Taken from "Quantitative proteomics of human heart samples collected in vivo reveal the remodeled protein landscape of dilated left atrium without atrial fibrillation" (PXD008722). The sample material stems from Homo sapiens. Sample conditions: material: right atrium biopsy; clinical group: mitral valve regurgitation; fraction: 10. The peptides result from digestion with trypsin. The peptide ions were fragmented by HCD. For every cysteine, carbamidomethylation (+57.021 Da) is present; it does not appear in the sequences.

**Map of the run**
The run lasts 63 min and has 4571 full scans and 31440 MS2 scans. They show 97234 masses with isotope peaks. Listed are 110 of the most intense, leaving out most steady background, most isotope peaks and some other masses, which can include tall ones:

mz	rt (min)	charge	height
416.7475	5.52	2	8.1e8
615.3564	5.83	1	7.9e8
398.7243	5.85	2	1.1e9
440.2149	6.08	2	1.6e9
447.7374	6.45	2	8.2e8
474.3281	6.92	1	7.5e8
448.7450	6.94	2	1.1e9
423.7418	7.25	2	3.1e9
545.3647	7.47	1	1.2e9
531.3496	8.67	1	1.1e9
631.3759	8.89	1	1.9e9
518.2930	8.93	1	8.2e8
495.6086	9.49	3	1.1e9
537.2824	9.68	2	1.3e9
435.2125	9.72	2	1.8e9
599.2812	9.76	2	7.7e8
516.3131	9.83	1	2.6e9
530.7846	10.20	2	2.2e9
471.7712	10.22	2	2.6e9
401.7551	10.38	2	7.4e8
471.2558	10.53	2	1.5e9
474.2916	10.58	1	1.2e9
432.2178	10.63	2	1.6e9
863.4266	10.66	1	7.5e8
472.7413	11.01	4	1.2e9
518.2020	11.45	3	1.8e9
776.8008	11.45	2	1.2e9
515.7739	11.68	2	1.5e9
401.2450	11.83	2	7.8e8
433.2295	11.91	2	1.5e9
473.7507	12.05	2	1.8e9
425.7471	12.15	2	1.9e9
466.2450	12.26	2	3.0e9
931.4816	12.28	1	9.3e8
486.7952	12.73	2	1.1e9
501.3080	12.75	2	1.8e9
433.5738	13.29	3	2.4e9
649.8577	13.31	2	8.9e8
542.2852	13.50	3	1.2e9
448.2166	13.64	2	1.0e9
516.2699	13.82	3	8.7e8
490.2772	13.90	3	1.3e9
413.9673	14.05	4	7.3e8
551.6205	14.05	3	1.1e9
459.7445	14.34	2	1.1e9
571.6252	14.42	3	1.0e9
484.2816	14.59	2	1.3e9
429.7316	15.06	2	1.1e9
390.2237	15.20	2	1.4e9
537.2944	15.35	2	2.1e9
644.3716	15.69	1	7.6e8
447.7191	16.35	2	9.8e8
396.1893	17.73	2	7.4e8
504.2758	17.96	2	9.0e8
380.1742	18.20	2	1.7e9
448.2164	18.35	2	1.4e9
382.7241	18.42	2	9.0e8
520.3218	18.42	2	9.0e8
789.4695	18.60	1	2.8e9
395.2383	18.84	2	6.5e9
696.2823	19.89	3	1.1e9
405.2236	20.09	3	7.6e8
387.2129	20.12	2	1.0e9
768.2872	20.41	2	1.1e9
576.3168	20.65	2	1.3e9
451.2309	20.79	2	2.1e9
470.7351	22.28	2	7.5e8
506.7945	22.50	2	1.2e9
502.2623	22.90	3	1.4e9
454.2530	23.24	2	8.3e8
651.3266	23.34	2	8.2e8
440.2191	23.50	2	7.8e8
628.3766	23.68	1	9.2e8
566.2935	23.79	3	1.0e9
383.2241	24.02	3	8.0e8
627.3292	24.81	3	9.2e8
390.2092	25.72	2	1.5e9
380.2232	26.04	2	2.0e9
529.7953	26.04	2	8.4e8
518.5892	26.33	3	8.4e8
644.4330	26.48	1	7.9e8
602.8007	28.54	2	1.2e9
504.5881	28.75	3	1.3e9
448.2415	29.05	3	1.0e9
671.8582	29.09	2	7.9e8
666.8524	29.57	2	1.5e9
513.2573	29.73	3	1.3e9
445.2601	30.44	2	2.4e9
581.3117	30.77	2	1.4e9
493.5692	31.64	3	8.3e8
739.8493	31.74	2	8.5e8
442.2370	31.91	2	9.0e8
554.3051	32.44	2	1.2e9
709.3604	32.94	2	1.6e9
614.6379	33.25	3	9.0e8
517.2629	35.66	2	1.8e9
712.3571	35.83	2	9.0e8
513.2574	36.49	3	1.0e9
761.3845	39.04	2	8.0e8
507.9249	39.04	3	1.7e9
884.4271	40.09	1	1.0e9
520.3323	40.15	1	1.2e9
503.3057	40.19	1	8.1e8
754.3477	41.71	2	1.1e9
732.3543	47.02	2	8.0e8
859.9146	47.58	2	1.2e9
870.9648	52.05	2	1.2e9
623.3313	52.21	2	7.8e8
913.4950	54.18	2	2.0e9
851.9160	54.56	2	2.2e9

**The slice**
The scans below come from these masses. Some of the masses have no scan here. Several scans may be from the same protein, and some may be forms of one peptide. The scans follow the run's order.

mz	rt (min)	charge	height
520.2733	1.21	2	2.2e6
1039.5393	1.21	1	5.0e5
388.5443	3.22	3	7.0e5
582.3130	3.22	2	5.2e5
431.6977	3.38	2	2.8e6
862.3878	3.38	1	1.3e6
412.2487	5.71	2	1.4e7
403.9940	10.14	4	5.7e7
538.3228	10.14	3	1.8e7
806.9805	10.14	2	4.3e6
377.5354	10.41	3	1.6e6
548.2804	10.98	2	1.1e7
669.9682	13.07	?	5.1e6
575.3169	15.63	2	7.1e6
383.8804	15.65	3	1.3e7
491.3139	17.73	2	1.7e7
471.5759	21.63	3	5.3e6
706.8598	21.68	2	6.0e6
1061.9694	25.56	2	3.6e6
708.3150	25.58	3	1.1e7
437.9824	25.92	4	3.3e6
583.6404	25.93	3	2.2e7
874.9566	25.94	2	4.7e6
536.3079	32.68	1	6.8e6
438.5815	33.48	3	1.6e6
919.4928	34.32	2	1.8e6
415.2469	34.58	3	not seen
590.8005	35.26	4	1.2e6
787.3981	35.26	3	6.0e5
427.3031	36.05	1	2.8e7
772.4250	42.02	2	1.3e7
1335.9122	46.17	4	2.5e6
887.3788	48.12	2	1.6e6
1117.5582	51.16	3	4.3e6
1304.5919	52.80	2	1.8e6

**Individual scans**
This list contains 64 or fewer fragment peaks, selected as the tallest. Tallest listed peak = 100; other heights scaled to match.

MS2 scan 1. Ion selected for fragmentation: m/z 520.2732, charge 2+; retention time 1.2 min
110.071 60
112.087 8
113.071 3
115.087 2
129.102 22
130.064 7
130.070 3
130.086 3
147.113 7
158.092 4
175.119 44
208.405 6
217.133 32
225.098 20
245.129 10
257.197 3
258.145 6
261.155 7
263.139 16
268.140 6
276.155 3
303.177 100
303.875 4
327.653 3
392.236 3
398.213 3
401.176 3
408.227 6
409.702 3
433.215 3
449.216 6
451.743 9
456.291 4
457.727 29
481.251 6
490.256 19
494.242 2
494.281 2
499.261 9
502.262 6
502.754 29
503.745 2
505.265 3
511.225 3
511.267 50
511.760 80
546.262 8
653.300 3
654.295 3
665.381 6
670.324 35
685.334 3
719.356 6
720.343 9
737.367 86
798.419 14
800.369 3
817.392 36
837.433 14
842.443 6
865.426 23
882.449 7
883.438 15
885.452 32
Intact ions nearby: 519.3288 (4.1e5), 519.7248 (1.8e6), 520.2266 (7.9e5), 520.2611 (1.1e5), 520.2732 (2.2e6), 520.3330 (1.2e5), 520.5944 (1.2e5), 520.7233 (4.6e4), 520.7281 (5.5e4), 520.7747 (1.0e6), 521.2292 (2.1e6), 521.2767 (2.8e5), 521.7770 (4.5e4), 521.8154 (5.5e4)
Shortlist:
- HSLRQDGAR (confidence 99%)
Protein: Obscurin (OBSCN, Q5VST9)
Labelled peaks: 110.07: imm. H | 112.09: imm. R-NH3 | 158.09: y1-NH3 | 175.12: y1 | 225.10: b2 | 303.18: y3 | 401.18: y4-NH3 | 408.23: y7^2 | 433.22: b8^2 | 451.74: y8^2 | 494.28: b4 | 511.27: p-H2O^2 | 511.76: p-NH3^2 | 546.26: y5 | 685.33: y6-NH3 | 719.36: b6-H2O | 720.34: b6-NH3 | 737.37: b6 | 798.42: y7-NH3 | 837.43: a8 | 865.43: b8 | 885.45: y8-NH3

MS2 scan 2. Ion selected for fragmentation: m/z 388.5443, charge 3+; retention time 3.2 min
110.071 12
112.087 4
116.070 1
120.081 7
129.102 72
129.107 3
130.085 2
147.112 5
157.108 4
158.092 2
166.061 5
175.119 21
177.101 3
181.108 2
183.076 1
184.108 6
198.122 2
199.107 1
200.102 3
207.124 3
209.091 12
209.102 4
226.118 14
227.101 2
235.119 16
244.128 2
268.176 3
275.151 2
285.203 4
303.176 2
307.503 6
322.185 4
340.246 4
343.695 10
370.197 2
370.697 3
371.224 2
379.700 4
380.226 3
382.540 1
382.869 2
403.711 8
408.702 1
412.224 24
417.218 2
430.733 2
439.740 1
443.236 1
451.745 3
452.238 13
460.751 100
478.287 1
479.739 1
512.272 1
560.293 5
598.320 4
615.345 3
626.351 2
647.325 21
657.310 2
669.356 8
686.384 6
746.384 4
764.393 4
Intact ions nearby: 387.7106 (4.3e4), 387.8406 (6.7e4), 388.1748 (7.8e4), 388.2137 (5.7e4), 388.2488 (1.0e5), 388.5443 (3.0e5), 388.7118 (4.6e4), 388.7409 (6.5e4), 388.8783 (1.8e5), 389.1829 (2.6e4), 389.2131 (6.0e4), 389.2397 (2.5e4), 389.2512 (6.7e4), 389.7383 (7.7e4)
Shortlist:
- DKPHAHFRR (confidence 98%)
Protein: DnaJ homolog subfamily B member 5 (DNAJB5, O75953)
Labelled peaks: 110.07: imm. H | 112.09: imm. R-NH3 | 120.08: imm. F | 157.11: y1-H2O | 158.09: y1-NH3 | 175.12: y1 | 181.11: HA-CO internal | 207.12: PH-CO internal | 209.10: HA internal | 226.12: b2-H2O | 227.10: b2-NH3 | 235.12: PH internal | 244.13: b2 | 275.15: y6^3 | 307.50: y7^3 | 343.70: y5^2 | 382.54: p-H2O^3 | 382.87: p-NH3^3 | 403.71: y6-NH3^2 | 412.22: y6^2 | 452.24: y7-NH3^2 | 460.75: y7^2 | 478.29: y3 | 512.27: AHFR internal | 598.32: y4-NH3 | 615.35: y4 | 669.36: y5-NH3 | 686.38: y5 | 746.38: PHAHFR internal

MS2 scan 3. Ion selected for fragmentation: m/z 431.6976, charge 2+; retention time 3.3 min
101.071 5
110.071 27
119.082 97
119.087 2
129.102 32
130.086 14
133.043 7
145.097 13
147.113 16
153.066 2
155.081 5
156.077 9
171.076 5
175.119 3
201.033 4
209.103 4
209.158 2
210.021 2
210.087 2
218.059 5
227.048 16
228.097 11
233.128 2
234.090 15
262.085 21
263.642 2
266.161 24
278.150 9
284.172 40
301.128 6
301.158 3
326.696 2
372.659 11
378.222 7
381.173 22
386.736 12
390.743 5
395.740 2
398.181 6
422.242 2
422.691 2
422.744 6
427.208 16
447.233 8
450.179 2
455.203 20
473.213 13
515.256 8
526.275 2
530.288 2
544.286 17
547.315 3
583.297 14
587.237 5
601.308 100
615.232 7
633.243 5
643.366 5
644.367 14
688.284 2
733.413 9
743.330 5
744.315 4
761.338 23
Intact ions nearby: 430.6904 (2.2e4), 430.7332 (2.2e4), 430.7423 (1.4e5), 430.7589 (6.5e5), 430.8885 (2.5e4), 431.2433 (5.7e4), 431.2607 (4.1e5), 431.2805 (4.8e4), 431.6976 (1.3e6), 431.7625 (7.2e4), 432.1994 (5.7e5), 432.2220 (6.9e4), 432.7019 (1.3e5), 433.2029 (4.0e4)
Shortlist:
- TCGPYHK (confidence 99%)
Protein: Large ribosomal subunit protein mL38 (MRPL38, Q96DV4)
Labelled peaks: 110.07: imm. H | 129.10: y1-H2O | 130.09: y1-NH3 | 133.04: imm. C(cam) | 147.11: y1 | 155.08: GP internal | 218.06: CG internal | 234.09: a2 | 262.09: b2 | 266.16: y2-H2O | 284.17: y2 | 301.13: YH internal | 301.16: y5^2 | 372.66: y6-NH3^2 | 381.17: y6^2 | 398.18: PYH internal | 422.69: p-H2O^2 | 447.23: y3 | 455.20: GPYH internal | 526.28: y4-H2O | 544.29: y4 | 601.31: y5 | 744.32: y6-NH3 | 761.34: y6

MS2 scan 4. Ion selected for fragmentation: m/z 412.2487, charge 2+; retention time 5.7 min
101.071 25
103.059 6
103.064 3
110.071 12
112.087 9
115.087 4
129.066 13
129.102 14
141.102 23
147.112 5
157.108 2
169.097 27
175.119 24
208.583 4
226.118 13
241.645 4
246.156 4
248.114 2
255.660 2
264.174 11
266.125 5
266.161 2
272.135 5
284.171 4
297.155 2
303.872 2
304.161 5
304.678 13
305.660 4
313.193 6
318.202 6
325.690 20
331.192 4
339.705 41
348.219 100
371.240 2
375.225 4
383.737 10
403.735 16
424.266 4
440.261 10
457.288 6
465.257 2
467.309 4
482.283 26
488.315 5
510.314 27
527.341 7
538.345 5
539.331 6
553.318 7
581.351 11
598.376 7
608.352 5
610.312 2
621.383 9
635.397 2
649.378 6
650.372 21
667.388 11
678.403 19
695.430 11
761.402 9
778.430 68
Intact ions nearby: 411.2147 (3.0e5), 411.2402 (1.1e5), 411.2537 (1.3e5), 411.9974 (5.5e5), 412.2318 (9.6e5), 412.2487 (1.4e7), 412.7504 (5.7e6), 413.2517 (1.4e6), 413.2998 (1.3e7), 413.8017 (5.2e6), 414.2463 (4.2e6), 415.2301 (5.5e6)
Shortlist: no confident match

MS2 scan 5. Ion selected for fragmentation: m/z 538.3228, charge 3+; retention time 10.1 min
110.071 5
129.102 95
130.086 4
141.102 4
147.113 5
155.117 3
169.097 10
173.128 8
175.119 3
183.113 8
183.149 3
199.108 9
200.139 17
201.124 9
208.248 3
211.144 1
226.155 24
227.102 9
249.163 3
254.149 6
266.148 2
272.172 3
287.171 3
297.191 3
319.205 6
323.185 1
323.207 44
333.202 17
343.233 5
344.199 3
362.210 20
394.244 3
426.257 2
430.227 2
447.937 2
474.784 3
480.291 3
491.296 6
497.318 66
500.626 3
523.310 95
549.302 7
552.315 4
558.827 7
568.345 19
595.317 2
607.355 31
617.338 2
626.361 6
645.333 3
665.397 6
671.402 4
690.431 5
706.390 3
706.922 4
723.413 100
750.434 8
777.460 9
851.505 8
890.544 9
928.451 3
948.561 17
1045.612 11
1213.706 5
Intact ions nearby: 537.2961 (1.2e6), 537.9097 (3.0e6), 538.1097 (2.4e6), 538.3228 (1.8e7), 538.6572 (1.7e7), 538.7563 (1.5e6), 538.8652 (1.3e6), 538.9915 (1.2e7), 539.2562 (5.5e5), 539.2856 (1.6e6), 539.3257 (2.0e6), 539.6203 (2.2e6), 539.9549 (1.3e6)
Shortlist:
- LSAKPAPPKPEPRPK (confidence 75%)
- LSAKPAPPKPEPKPR (confidence 15%)
The evidence is split between these peptides.
Labelled peaks under the best match: 129.10: y1-H2O | 130.09: y1-NH3 | 141.10: PA-CO internal | 147.11: y1 | 169.10: PA internal | 173.13: a2 | 183.11: b2-H2O | 199.11: PE-CO internal | 200.14: AK internal | 201.12: b2 | 226.16: y2-H2O | 227.10: PE internal | 249.16: y4^2 | 254.15: b3-H2O | 266.15: PAP internal | 287.17: SAK internal | 297.19: AKP internal | 323.21: PPK internal | 333.20: b7^2 | 362.21: y6^2 | 394.24: KPAP internal | 426.26: y7^2 | 447.94: y12^3 | 474.78: y8^2 | 480.29: y4-NH3 | 491.30: PAPPK internal | 497.32: y4 | 500.63: y14^3 | 523.31: y9^2 | 549.30: PPKPE internal | 558.83: b11^2 | 568.35: b6 | 607.36: b12^2 | 626.36: y5 | 665.40: b7 | 671.40: y12^2 | 706.39: y6-NH3 | 706.92: y13^2 | 723.41: y6 | 750.43: y14^2 | 851.51: y7 | 890.54: b9 | 948.56: y8 | 1045.61: y9

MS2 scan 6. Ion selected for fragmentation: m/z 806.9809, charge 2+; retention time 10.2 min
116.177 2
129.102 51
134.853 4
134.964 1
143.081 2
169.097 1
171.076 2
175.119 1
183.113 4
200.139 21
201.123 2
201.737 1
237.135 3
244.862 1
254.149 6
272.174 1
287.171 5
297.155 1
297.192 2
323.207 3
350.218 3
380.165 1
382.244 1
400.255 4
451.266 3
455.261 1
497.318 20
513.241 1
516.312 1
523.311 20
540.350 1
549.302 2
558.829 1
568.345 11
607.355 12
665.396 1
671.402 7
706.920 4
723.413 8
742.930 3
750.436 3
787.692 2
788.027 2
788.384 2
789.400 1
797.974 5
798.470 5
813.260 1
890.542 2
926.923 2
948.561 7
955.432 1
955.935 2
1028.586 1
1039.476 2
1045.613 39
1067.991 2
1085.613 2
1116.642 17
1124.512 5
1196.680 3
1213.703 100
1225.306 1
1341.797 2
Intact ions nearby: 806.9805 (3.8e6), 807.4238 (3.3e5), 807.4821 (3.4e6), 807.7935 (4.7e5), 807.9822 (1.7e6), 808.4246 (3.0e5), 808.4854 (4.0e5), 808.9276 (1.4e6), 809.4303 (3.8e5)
Shortlist:
- LSAKPAPPKPEPKPR (confidence 98%)
Protein: High mobility group nucleosome-binding domain-containing protein 3 (HMGN3, Q15651)
Labelled peaks: 169.10: PA internal | 175.12: y1 | 183.11: b2-H2O | 200.14: AK internal | 201.12: b2 | 254.15: b3-H2O | 272.17: y2 | 287.17: SAK internal | 297.19: AKP internal | 323.21: PPK internal | 382.24: b4-H2O | 400.26: b4 | 497.32: y4 | 523.31: y9^2 | 540.35: a6 | 549.30: PPKPE internal | 558.83: b11^2 | 568.35: b6 | 607.36: b12^2 | 665.40: b7 | 671.40: b13^2 | 706.92: y13^2 | 723.41: y6 | 750.44: y14^2 | 797.97: p-H2O^2 | 798.47: p-NH3^2 | 890.54: b9 | 948.56: y8 | 1028.59: y9-NH3 | 1045.61: y9 | 1116.64: b11 | 1213.70: b12 | 1341.80: b13

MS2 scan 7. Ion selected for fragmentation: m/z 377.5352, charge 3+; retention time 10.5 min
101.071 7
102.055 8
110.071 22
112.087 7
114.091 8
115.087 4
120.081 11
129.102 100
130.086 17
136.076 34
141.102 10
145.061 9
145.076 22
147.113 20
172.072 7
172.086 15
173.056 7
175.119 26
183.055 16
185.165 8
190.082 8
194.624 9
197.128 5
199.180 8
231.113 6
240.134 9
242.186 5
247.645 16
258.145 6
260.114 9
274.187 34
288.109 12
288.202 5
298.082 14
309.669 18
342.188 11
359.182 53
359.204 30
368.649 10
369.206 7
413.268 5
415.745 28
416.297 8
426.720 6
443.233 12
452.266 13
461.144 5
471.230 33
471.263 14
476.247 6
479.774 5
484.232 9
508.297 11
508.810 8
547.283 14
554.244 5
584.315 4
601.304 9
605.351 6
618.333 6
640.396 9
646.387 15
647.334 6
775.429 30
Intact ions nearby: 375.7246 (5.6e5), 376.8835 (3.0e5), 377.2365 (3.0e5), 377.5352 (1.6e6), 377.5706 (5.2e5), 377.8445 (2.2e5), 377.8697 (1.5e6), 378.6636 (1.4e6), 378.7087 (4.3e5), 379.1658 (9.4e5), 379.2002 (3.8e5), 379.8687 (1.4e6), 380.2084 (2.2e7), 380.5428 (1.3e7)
Shortlist:
- DGQLVTEGRR (confidence 99%)
Protein: Obscurin (OBSCN, Q5VST9)
Labelled peaks: 101.07: imm. Q | 102.06: imm. E | 112.09: imm. R-NH3 | 145.06: a2 | 173.06: b2 | 175.12: y1 | 194.62: y3^2 | 309.67: y5^2 | 359.20: y6^2 | 415.75: y7^2 | 471.26: y8-NH3^2 | 479.77: y8^2 | 601.30: y5-NH3 | 618.33: y5

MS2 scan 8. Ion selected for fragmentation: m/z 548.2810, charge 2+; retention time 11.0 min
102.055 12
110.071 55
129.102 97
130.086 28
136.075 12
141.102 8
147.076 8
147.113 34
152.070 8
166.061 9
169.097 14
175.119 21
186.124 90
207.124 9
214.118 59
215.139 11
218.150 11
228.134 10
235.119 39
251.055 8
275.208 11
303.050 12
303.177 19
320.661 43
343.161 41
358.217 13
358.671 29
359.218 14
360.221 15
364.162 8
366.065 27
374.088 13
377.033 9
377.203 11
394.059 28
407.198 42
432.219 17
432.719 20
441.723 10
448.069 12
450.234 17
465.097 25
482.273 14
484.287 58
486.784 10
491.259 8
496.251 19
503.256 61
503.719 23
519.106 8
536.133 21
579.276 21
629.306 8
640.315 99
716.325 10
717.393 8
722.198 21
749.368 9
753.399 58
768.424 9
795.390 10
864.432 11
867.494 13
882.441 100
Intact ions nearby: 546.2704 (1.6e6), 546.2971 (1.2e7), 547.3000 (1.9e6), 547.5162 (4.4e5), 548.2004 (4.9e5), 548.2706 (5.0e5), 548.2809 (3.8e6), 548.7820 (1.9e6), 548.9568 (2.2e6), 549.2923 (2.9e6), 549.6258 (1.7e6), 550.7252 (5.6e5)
Shortlist:
- NVEIHAEGAR (confidence 99%)
Protein: Obscurin (OBSCN, Q5VST9)
Labelled peaks: 102.06: imm. E | 110.07: imm. H | 175.12: y1 | 186.12: a2 | 214.12: b2 | 303.18: y3 | 320.66: y6^2 | 343.16: b3 | 377.20: y7^2 | 432.22: y4 | 432.72: y8-H2O^2 | 441.72: y8^2 | 491.26: y9^2 | 503.26: y5 | 640.32: y6 | 753.40: y7 | 864.43: y8-H2O | 882.44: y8

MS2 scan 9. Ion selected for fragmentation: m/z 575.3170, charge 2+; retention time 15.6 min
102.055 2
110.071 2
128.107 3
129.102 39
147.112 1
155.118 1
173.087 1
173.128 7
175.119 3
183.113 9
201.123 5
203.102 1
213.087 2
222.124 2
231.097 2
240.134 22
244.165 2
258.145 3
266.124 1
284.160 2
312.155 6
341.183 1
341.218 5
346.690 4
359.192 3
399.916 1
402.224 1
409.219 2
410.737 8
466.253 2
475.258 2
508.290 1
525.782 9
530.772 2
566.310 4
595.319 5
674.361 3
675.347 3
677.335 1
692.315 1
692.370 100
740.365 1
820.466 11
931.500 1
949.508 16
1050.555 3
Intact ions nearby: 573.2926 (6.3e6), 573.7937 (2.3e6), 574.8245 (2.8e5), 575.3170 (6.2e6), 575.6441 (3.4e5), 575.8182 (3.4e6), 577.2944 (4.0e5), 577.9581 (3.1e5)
Shortlist:
- VTEKPSVFSR (confidence 99%)
Protein: Obscurin (OBSCN, Q5VST9)
Labelled peaks: 102.06: imm. E | 173.13: a2 | 175.12: y1 | 183.11: b2-H2O | 201.12: b2 | 203.10: TE-CO internal | 213.09: TE-H2O internal | 231.10: TE internal | 240.13: EK-H2O internal | 258.15: EK internal | 284.16: PSV internal | 312.16: b3-H2O | 341.18: TEK-H2O internal | 346.69: y6^2 | 359.19: TEK internal | 402.22: y7-NH3^2 | 409.22: y3 | 410.74: y7^2 | 466.25: y8-H2O^2 | 475.26: y8^2 | 508.29: y4 | 525.78: y9^2 | 566.31: p-H2O^2 | 595.32: y5 | 674.36: y6-H2O | 675.35: y6-NH3 | 692.37: y6 | 820.47: y7 | 931.50: y8-H2O | 949.51: y8 | 1050.56: y9

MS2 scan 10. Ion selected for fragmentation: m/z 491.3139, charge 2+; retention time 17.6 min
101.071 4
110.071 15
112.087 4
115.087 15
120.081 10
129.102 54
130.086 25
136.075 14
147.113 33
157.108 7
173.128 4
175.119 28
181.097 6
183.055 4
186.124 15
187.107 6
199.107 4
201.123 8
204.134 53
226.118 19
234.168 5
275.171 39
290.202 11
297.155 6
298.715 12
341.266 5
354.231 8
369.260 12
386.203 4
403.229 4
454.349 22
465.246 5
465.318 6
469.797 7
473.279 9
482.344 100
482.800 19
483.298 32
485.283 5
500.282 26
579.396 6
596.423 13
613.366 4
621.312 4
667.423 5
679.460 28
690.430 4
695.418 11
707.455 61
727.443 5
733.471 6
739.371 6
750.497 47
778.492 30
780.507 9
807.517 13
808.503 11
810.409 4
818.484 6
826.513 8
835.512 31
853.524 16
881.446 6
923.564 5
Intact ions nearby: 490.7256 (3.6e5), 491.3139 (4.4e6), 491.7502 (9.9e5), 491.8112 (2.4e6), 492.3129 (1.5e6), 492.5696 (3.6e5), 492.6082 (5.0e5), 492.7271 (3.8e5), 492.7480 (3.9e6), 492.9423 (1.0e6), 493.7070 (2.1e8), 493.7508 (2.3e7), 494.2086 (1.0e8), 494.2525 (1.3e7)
Shortlist:
- RLVLPQAGK (confidence 99%)
Protein: Obscurin (OBSCN, Q5VST9)
Labelled peaks: 101.07: imm. Q | 112.09: imm. R-NH3 | 129.10: y1-H2O | 130.09: y1-NH3 | 147.11: y1 | 186.12: y2-H2O | 187.11: y2-NH3 | 204.13: y2 | 226.12: PQ internal | 275.17: y3 | 290.20: b5^2 | 297.16: PQA internal | 341.27: a3 | 354.23: b6^2 | 369.26: b3 | 386.20: y4-NH3 | 403.23: y4 | 454.35: a4 | 465.32: b4-NH3 | 482.34: b4 | 482.80: p-NH3^2 | 500.28: y5 | 579.40: b5 | 613.37: y6 | 679.46: a6 | 690.43: b6-NH3 | 707.46: b6 | 750.50: a7 | 778.49: b7 | 807.52: a8 | 818.48: b8-NH3 | 835.51: b8

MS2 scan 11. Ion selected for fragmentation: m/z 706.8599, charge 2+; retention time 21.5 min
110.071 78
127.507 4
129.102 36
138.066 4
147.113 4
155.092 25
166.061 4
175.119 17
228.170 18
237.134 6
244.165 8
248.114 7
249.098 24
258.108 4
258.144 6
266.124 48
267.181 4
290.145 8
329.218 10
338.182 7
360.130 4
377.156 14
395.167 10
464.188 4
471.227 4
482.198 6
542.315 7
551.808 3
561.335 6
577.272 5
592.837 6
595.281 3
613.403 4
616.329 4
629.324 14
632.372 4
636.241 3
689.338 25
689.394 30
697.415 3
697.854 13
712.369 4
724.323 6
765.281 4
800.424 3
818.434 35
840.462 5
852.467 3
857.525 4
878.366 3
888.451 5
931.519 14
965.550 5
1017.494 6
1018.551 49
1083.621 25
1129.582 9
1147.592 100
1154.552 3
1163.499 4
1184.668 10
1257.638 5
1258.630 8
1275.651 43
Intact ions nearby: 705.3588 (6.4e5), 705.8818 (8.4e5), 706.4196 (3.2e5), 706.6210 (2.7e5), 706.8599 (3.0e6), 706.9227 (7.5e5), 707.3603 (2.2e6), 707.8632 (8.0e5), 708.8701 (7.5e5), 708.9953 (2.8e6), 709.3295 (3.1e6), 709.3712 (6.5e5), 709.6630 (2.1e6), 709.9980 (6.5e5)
Shortlist:
- HQESIEGATATLR (confidence 99%)
Protein: Obscurin (OBSCN, Q5VST9)
Labelled peaks: 110.07: imm. H | 175.12: y1 | 248.11: b2-H2O | 249.10: b2-NH3 | 258.11: QE internal | 266.12: b2 | 377.16: b3-H2O | 395.17: b3 | 464.19: b4-H2O | 482.20: b4 | 561.34: y5 | 577.27: b5-H2O | 595.28: b5 | 629.32: y12-H2O^2 | 632.37: y6 | 689.39: y7 | 697.85: p-H2O^2 | 724.32: b6 | 800.42: y8-H2O | 818.43: y8 | 931.52: y9 | 1018.55: y10 | 1129.58: y11-H2O | 1147.59: y11 | 1257.64: y12-H2O | 1258.63: y12-NH3 | 1275.65: y12
Likely interfering peptide: VKTPEMIIQKPK (2+), giving 147.11: y1 | 228.17: b2 | 244.17: y2 | 329.22: b3 | 613.40: y5 | 857.53: y7 | 1083.62: y9 | 1184.67: y10

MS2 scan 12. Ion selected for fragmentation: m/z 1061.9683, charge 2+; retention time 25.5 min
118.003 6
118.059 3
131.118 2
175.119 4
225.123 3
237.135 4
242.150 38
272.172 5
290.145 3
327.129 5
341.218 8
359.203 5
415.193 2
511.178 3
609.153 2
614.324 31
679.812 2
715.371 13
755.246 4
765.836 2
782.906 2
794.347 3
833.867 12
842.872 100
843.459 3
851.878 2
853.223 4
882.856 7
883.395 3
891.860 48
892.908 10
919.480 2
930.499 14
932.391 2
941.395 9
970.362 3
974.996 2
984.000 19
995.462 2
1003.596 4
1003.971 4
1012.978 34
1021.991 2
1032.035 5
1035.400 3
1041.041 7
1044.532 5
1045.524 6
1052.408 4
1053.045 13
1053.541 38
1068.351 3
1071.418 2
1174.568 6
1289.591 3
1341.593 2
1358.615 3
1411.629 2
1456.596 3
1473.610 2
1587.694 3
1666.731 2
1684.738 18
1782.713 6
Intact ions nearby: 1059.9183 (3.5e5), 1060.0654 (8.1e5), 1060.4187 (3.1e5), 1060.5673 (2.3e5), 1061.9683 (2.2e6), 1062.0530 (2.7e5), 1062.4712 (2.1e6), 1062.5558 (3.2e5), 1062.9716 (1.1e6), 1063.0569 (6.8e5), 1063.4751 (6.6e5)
Shortlist:
- LQVPGGDS(+79.97)DEDSKTPSASPR (confidence 99%)
Protein: Obscurin (OBSCN, Q5VST9)
Labelled peaks: 175.12: y1 | 225.12: b2-NH3 | 242.15: b2 | 272.17: y2 | 327.13: PGGD internal | 341.22: b3 | 359.20: y3 | 609.15: PGGDS(+79.97)D internal | 614.32: y6 | 679.81: y13-H3PO4^2 | 715.37: y7 | 765.84: y15-H3PO4^2 | 794.35: y16-H3PO4^2 | 842.87: y17-H3PO4^2 | 843.46: y8 | 891.86: y17^2 | 930.50: y9 | 932.39: y18-H2O^2 | 941.40: y18^2 | 1012.98: p-H3PO4^2 | 1045.52: y10 | 1174.57: y11 | 1289.59: y12 | 1358.62: y13-H3PO4 | 1411.63: b14-H3PO4 | 1456.60: y13 | 1587.69: y16-H3PO4 | 1684.74: y17-H3PO4 | 1782.71: y17

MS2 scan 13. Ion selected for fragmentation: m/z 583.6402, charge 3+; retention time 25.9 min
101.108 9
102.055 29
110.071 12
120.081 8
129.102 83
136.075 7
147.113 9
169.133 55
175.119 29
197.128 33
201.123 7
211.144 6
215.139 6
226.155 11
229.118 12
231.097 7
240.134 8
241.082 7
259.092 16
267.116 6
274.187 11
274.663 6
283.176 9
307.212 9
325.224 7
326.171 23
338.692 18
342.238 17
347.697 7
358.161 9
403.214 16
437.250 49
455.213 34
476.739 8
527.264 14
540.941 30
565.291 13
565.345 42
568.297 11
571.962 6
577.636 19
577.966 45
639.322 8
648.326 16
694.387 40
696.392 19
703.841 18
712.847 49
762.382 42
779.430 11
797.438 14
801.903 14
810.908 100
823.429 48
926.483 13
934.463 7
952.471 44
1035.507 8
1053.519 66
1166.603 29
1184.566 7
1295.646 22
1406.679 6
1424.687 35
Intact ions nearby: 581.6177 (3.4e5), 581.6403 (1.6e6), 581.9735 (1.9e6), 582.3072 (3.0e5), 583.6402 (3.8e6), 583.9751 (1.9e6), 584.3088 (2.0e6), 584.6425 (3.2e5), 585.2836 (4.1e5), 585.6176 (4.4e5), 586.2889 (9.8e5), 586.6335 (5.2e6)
Shortlist:
- KPVEELTEEEKYVR (confidence 99%)
Protein: Small ribosomal subunit protein uS7m (MRPS7, Q9Y2R9)
Labelled peaks: 101.11: a1 | 102.06: imm. E | 136.08: imm. Y | 169.13: PV-CO internal | 175.12: y1 | 197.13: PV internal | 201.12: VE-CO internal | 215.14: LT internal | 226.16: b2 | 229.12: VE internal | 231.10: TE internal | 241.08: EE-H2O internal | 259.09: EE internal | 274.19: y2 | 274.66: y4-NH3^2 | 283.18: y4^2 | 307.21: b3-H2O | 325.22: b3 | 326.17: PVE internal | 338.69: y5-H2O^2 | 347.70: y5^2 | 358.16: VEE internal | 403.21: y6-H2O^2 | 437.25: y3 | 455.21: PVEE internal | 476.74: y7^2 | 527.26: y8^2 | 540.94: y13^3 | 565.29: b5-H2O | 565.35: y4 | 568.30: PVEEL internal | 577.64: p-H2O^3 | 577.97: p-NH3^3 | 639.32: y10-H2O^2 | 648.33: y10^2 | 694.39: y5 | 696.39: b6 | 703.84: y11-H2O^2 | 712.85: y11^2 | 762.38: y12^2 | 779.43: b7-H2O | 797.44: b7 | 801.90: y13-H2O^2 | 810.91: y13^2 | 823.43: y6 | 926.48: b8 | 934.46: y7-H2O | 952.47: y7 | 1035.51: y8-H2O | 1053.52: y8 | 1166.60: y9 | 1184.57: b10 | 1295.65: y10 | 1406.68: y11-H2O | 1424.69: y11

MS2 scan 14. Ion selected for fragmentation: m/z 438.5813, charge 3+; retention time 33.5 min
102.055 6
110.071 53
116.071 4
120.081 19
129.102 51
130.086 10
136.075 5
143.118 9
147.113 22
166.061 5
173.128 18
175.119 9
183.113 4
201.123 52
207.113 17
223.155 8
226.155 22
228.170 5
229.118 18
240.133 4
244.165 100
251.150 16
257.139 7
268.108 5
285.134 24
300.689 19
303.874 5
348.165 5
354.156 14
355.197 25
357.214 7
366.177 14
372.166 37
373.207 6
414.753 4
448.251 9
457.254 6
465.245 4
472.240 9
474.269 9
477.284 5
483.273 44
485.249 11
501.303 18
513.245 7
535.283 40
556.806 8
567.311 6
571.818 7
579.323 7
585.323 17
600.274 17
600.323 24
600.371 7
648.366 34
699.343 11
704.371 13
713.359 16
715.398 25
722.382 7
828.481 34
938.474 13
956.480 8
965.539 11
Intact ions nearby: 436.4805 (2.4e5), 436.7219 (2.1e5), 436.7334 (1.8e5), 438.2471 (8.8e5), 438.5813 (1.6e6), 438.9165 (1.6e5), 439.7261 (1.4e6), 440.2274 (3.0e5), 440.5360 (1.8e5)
Shortlist:
- LSFHLDVKEPK at M+1 (confidence 99%)
Protein: Obscurin (OBSCN, Q5VST9)
Labelled peaks: 102.06: imm. E | 110.07: imm. H | 120.08: imm. F | 129.10: y1-H2O | 130.09: y1-NH3 | 147.11: y1 | 173.13: a2 | 183.11: b2-H2O | 201.12: b2 | 223.16: HL-CO internal | 226.16: y2-H2O | 228.17: VK internal | 229.12: LD internal | 244.17: y2 | 251.15: HL internal | 257.14: FH-CO internal | 285.13: FH internal | 300.69: y5^2 | 354.16: SFH-H2O internal | 355.20: y3-H2O | 357.21: VKE internal | 366.18: HLD internal | 372.17: SFH internal | 373.21: y3 | 457.25: a4 | 465.25: HLDV internal | 472.24: DVKE internal | 474.27: y8-H2O^2 | 483.27: y8^2 | 485.25: b4 | 501.30: y4 | 513.25: FHLD internal | 535.28: b9^2 | 556.81: y9^2 | 600.32: y10^2 | 600.37: y5 | 713.36: b6 | 715.40: y6 | 828.48: y7 | 965.54: y8

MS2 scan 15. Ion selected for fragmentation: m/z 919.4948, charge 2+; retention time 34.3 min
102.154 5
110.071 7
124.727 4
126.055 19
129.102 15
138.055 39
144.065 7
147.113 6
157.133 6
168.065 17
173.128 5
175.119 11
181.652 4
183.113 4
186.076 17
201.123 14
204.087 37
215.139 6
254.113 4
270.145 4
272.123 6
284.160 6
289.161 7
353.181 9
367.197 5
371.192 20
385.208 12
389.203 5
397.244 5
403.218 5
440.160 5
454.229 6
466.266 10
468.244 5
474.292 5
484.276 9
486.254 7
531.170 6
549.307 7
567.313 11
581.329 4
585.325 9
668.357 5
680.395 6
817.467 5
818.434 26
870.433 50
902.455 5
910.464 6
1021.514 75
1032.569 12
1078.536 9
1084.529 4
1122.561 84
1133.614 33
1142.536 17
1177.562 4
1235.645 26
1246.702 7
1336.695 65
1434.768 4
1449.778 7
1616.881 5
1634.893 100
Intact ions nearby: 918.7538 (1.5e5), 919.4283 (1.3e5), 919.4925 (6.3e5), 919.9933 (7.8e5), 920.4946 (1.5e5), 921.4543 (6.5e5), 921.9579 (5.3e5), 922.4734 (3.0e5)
Shortlist:
- VTSTITITPVTTSSAR with O-linked sugar of composition HexNAc1 (+203.079 Da) (unlocalised) (confidence 90%)
Protein: Filamin-A-interacting protein 1 (FILIP1, Q7Z7B0)
Labelled peaks: 138.06: HexNAc fragment | 144.07: HexNAc fragment | 168.07: HexNAc-2H2O | 173.13: a2 | 175.12: y1 | 183.11: b2-H2O | 186.08: HexNAc-H2O | 201.12: b2 | 204.09: HexNAc | 215.14: TI internal | 270.15: b3-H2O | 371.19: b4-H2O | 389.20: b4 | 403.22: TSTI internal | 484.28: b5-H2O | 486.25: PVTTS internal | 567.31: y11^2 | 585.33: b6-H2O | 817.47: b8 | 818.43: y8 | 902.46: y9-NH3 | 1032.57: y10 | 1133.61: y11 | 1246.70: y12 | 1434.77: y14 | 1634.89: Y0

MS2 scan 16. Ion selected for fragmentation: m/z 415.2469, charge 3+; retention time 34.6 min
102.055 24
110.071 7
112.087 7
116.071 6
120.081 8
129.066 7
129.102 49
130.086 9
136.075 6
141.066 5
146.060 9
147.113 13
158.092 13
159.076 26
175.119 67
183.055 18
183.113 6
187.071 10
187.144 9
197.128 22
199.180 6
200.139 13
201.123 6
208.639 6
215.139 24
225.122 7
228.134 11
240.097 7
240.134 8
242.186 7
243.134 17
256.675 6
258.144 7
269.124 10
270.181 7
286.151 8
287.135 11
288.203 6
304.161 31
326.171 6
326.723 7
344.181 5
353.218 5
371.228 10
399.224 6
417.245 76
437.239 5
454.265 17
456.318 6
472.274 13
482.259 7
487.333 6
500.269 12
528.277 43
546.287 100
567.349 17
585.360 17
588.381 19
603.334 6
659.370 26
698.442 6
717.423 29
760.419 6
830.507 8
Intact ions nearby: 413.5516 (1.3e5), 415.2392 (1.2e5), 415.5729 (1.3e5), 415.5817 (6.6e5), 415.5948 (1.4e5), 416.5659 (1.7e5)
Shortlist:
- IKELTLEIER (confidence 98%)
Protein: Filamin-A-interacting protein 1 (FILIP1, Q7Z7B0)
Labelled peaks: 102.06: imm. E | 112.09: imm. R-NH3 | 158.09: y1-NH3 | 175.12: y1 | 187.14: LT-CO internal | 197.13: LT-H2O internal | 215.14: LT internal | 225.12: EL-H2O internal | 240.13: KE-H2O internal | 242.19: b2 | 243.13: EL internal | 258.14: KE internal | 286.15: y2-H2O | 287.14: y2-NH3 | 304.16: y2 | 326.17: ELT-H2O internal | 344.18: ELT internal | 353.22: b3-H2O | 371.23: b3 | 417.25: y3 | 472.27: KELT internal | 528.28: y4-H2O | 546.29: y4 | 567.35: b5-H2O | 585.36: b5 | 659.37: y5 | 698.44: b6 | 760.42: y6

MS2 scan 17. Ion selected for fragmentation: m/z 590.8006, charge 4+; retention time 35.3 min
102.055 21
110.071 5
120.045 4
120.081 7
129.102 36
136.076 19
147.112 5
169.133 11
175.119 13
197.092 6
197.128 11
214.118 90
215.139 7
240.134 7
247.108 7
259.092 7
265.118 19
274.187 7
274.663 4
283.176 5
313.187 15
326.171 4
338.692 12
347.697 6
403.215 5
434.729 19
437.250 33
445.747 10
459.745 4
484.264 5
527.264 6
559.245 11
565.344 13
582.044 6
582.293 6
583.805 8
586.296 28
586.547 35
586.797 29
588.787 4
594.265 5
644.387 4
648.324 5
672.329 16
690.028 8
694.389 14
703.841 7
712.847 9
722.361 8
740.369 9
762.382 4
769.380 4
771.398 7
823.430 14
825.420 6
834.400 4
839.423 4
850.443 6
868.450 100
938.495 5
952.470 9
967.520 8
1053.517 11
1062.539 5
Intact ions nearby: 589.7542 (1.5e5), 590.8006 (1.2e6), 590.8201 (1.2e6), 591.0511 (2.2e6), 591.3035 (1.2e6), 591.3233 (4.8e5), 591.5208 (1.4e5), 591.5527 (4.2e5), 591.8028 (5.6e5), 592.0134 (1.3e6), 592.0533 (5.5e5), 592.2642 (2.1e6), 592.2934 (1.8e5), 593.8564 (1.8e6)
Relative to scan 13, this peptide measures about 611.27 Da heavier. The peaks in common include scan 13's y5^2, y6, y7, y8, y8^2, y10^2, y11^2 and y12^2.
Shortlist:
- EYYRKPVEELTEEEKYVR (confidence 99%)
Protein: Small ribosomal subunit protein uS7m (MRPS7, Q9Y2R9)
Labelled peaks: 102.06: a1 | 136.08: imm. Y | 169.13: PV-CO internal | 175.12: y1 | 197.13: PV internal | 215.14: LT internal | 259.09: EE internal | 265.12: a2 | 274.19: y2 | 274.66: y4-NH3^2 | 283.18: y4^2 | 326.17: PVE internal | 338.69: y5-H2O^2 | 347.70: y5^2 | 403.22: y6-H2O^2 | 437.25: y3 | 459.75: b7-H2O^2 | 527.26: y8^2 | 565.34: y4 | 583.81: y9^2 | 586.30: p-H2O^4 | 586.55: p-NH3^4 | 586.80: p-NH3^4+i | 588.79: b9-H2O^2 | 594.27: b4-H2O | 648.32: y10^2 | 690.03: y16^3 | 694.39: y5 | 703.84: y11-H2O^2 | 712.85: y11^2 | 722.36: b5-H2O | 740.37: b5 | 762.38: y12^2 | 769.38: b12^2 | 823.43: y6 | 952.47: y7 | 1053.52: y8

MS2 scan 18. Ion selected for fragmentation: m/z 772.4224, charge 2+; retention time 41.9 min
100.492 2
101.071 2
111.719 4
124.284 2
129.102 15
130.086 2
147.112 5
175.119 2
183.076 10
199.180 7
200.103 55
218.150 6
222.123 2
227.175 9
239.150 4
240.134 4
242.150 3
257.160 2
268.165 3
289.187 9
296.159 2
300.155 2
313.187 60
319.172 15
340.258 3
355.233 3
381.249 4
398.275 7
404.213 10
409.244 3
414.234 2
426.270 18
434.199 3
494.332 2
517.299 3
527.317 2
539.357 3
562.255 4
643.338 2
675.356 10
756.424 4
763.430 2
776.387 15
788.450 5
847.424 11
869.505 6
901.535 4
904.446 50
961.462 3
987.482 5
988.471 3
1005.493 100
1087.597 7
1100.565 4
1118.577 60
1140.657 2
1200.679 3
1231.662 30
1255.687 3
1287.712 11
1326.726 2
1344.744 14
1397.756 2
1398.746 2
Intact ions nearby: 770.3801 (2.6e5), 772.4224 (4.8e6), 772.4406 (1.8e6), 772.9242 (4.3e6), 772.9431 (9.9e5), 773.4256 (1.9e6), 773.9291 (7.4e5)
Shortlist:
- AQLLITGATLQDSGR (confidence 99%)
Protein: Obscurin (OBSCN, Q5VST9)
Labelled peaks: 101.07: imm. Q | 175.12: y1 | 183.08: b2-NH3 | 199.18: LL-CO internal | 200.10: b2 | 227.18: LL internal | 242.15: QL internal | 296.16: b3-NH3 | 313.19: b3 | 319.17: y3 | 340.26: LLI internal | 355.23: QLL internal | 398.28: a4 | 409.24: b4-NH3 | 414.23: ATLQ internal | 426.27: b4 | 434.20: y4 | 539.36: b5 | 562.26: y5 | 776.39: y7 | 847.42: y8 | 869.51: b9 | 904.45: y9 | 987.48: y10-H2O | 988.47: y10-NH3 | 1005.49: y10 | 1100.57: y11-H2O | 1118.58: y11 | 1231.66: y12 | 1326.73: y13-H2O | 1344.74: y13

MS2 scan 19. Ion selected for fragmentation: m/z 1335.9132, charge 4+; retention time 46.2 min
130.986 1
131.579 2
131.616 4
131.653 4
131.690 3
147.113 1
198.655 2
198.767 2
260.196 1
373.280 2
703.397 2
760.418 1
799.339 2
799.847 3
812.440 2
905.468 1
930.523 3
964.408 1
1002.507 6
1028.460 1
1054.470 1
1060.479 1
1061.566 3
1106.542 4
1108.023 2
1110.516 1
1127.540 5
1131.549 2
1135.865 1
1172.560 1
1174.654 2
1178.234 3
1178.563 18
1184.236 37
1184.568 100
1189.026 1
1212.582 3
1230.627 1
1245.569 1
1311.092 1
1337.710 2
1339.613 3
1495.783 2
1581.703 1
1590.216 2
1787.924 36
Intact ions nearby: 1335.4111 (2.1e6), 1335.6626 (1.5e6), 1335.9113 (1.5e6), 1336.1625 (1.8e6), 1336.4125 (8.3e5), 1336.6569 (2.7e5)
Shortlist: unknown

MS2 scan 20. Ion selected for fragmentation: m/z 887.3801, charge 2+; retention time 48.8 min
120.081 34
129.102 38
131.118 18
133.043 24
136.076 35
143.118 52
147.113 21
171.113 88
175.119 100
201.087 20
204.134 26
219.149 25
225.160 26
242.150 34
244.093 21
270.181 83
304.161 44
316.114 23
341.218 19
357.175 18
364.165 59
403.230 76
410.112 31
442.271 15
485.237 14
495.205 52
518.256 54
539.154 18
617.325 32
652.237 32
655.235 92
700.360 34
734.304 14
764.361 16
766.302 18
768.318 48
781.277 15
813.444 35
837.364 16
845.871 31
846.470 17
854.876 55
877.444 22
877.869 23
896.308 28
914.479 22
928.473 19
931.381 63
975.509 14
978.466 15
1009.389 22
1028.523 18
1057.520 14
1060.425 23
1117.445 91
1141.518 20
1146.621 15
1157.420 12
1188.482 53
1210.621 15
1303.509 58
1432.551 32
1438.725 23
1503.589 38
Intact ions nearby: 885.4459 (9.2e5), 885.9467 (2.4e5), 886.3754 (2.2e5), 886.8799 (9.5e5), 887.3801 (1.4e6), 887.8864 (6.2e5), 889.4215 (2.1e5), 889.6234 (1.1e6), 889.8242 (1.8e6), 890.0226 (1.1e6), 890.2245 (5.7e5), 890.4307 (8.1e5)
Shortlist:
- GLVAEDAGEYLCMCGK at M+1 (confidence 90%)
Protein: Obscurin (OBSCN, Q5VST9)
Labelled peaks: 129.10: y1-H2O | 133.04: imm. C(cam) | 136.08: imm. Y | 143.12: a2 | 147.11: y1 | 171.11: b2 | 201.09: AE internal | 204.13: y2 | 244.09: DAG internal | 270.18: b3 | 316.11: AED internal | 341.22: b4 | 364.17: y3 | 495.21: y4 | 655.24: y5 | 768.32: y6 | 931.38: y7 | 1060.43: y8 | 1117.45: y9 | 1188.48: y10 | 1303.51: y11 | 1432.55: y12 | 1503.59: y13

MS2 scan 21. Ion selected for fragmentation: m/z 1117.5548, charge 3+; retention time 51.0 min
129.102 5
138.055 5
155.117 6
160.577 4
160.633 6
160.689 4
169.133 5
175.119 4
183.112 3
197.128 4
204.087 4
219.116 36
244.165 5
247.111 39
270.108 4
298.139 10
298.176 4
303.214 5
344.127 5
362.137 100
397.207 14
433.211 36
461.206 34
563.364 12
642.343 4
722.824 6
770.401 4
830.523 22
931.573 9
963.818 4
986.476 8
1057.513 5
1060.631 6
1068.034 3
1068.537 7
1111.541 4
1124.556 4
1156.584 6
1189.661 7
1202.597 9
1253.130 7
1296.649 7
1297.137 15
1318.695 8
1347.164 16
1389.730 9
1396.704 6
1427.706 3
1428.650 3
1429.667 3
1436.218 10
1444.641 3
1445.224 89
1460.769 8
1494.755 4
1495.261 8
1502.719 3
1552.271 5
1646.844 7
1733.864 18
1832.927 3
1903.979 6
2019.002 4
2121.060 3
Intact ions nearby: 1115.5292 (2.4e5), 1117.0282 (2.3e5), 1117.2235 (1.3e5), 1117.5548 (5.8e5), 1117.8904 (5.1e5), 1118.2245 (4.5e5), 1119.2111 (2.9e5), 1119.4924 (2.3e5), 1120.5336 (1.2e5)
Shortlist:
- M(+15.99)VDVPVTSTGVQTDAVSGEAAEEETPAVFIRK at M+1 (confidence 99%)
Protein: Filamin-A-interacting protein 1 (FILIP1, Q7Z7B0)
Labelled peaks: 129.10: y1-H2O | 169.13: VP-CO internal | 183.11: b2-CH4SO | 197.13: VP internal | 219.12: a2 | 247.11: b2 | 298.14: b3-CH4SO | 298.18: PVT internal | 303.21: y2 | 344.13: b3-H2O | 362.14: b3 | 397.21: b4-CH4SO | 433.21: a4 | 461.21: b4 | 563.36: y4 | 830.52: y7 | 931.57: y8 | 1111.54: p-NH3^3 | 1124.56: y21^2 | 1189.66: y10 | 1202.60: y23^2 | 1253.13: y24^2 | 1296.65: y25^2 | 1318.70: y11 | 1347.16: y26^2 | 1389.73: y12 | 1396.70: y27^2 | 1428.65: b14-H2O | 1429.67: b14-NH3 | 1436.22: y28-H2O^2 | 1445.22: y28^2 | 1460.77: y13 | 1494.76: y29^2 | 1495.26: y29^2+i | 1552.27: y30^2 | 1646.84: y15 | 1733.86: y16 | 1832.93: y17 | 1903.98: y18 | 2019.00: y19

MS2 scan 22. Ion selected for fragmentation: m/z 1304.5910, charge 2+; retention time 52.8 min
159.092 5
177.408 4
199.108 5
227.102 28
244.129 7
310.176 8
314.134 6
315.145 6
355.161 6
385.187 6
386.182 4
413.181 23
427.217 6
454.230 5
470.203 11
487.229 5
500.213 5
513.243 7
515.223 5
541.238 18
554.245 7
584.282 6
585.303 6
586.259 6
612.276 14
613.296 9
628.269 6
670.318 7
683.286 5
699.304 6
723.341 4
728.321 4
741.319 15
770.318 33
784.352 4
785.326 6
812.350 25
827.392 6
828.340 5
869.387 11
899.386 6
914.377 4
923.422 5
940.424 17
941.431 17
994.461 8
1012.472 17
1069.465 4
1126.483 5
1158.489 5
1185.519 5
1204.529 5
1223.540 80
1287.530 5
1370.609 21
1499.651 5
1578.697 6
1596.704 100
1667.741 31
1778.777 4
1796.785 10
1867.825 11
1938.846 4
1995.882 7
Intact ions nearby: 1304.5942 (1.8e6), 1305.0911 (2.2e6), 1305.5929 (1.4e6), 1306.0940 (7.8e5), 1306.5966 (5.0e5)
Shortlist:
- LSPEWGAAEAPEFPGEAVSEDEYK (confidence 99%)
Protein: Obscurin (OBSCN, Q5VST9)
Labelled peaks: 159.09: imm. W | 199.11: PE-CO internal | 227.10: PE internal | 310.18: y2 | 314.13: SPE internal | 315.15: WGA internal | 355.16: PGEA internal | 386.18: WGAA internal | 413.18: PEW internal | 427.22: b4 | 454.23: PGEAV internal | 470.20: PEWG internal | 500.21: SPEW internal | 541.24: PEWGA internal | 554.25: y4 | 585.30: a5 | 612.28: PEWGAA internal | 613.30: b5 | 670.32: b6 | 683.29: y5 | 723.34: b7-H2O | 741.32: y13-H2O^2 | 770.32: y6 | 869.39: y7 | 923.42: b9-H2O | 940.42: y8 | 941.43: b9 | 994.46: b10-H2O | 1012.47: b10 | 1069.47: y9 | 1126.48: y10 | 1204.53: y22^2 | 1223.54: y11 | 1370.61: y12 | 1499.65: y13 | 1578.70: y14-H2O | 1596.70: y14 | 1667.74: y15 | 1778.78: y16-H2O | 1796.79: y16 | 1867.83: y17 | 1938.85: y18 | 1995.88: y19

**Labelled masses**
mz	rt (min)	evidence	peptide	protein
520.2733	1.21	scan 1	HSLRQDGAR	OBSCN
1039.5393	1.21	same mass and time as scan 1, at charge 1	HSLRQDGAR	OBSCN
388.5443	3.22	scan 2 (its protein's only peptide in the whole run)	DKPHAHFRR	DNAJB5 (rests on one peptide)
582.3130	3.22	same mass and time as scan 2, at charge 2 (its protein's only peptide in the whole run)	DKPHAHFRR	DNAJB5 (rests on one peptide)
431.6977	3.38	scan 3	TCGPYHK	MRPL38
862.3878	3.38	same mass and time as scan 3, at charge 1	TCGPYHK	MRPL38
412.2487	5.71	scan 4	not assigned	-
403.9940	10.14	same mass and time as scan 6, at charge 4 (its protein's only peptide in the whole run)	LSAKPAPPKPEPKPR	HMGN3 (rests on one peptide)
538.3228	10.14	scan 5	LSAKPAPPKPEPRPK (uncertain)	-
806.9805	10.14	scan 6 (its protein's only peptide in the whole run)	LSAKPAPPKPEPKPR	HMGN3 (rests on one peptide)
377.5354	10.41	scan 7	DGQLVTEGRR	OBSCN
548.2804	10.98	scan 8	NVEIHAEGAR	OBSCN
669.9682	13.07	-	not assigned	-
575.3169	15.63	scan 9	VTEKPSVFSR	OBSCN
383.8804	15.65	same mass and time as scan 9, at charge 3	VTEKPSVFSR	OBSCN
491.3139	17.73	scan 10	RLVLPQAGK	OBSCN
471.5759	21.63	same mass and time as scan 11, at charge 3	HQESIEGATATLR	OBSCN
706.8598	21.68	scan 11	HQESIEGATATLR	OBSCN
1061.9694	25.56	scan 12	LQVPGGDS(+79.97)DEDSKTPSASPR	OBSCN
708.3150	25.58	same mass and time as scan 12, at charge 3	LQVPGGDS(+79.97)DEDSKTPSASPR	OBSCN
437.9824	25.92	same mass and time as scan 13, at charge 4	KPVEELTEEEKYVR	MRPS7
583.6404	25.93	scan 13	KPVEELTEEEKYVR	MRPS7
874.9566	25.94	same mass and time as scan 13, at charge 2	KPVEELTEEEKYVR	MRPS7
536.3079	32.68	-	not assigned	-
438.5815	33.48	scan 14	LSFHLDVKEPK at M+1	OBSCN
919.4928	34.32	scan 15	VTSTITITPVTTSSAR plus O-linked sugar of composition HexNAc1 (+203.079 Da), site not determined	FILIP1
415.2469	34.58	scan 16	IKELTLEIER	FILIP1
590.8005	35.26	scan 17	EYYRKPVEELTEEEKYVR	MRPS7
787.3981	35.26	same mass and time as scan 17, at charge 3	EYYRKPVEELTEEEKYVR	MRPS7
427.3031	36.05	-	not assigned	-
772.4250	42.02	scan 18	AQLLITGATLQDSGR	OBSCN
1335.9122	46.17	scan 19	not assigned	-
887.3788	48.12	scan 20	GLVAEDAGEYLCMCGK at M+1	OBSCN
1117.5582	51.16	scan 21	M(+15.99)VDVPVTSTGVQTDAVSGEAAEEETPAVFIRK at M+1	FILIP1
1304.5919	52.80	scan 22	LSPEWGAAEAPEFPGEAVSEDEYK	OBSCN

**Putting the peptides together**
- Scans 1, 7, 8, 9, 10, 11, 12, 14, 18, 20 and 22: 11 peptides of Obscurin (OBSCN, Q5VST9). These scans cover residues 274-283, 969-979, 1130-1138, 2032-2041, 3091-3100, 3150-3164, 3370-3382, 3670-3678, 3685-3700, 5556-5575 and 5668-5691 of its 7968 residues.
- Scans 13 and 17: 2 peptides of Small ribosomal subunit protein uS7m (MRPS7, Q9Y2R9). These scans cover residues 49-66 of its 242 residues.
- Scans 15, 16 and 21: 3 peptides of Filamin-A-interacting protein 1 (FILIP1, Q7Z7B0). These scans cover residues 629-638, 795-826 and 1125-1140 of its 1213 residues.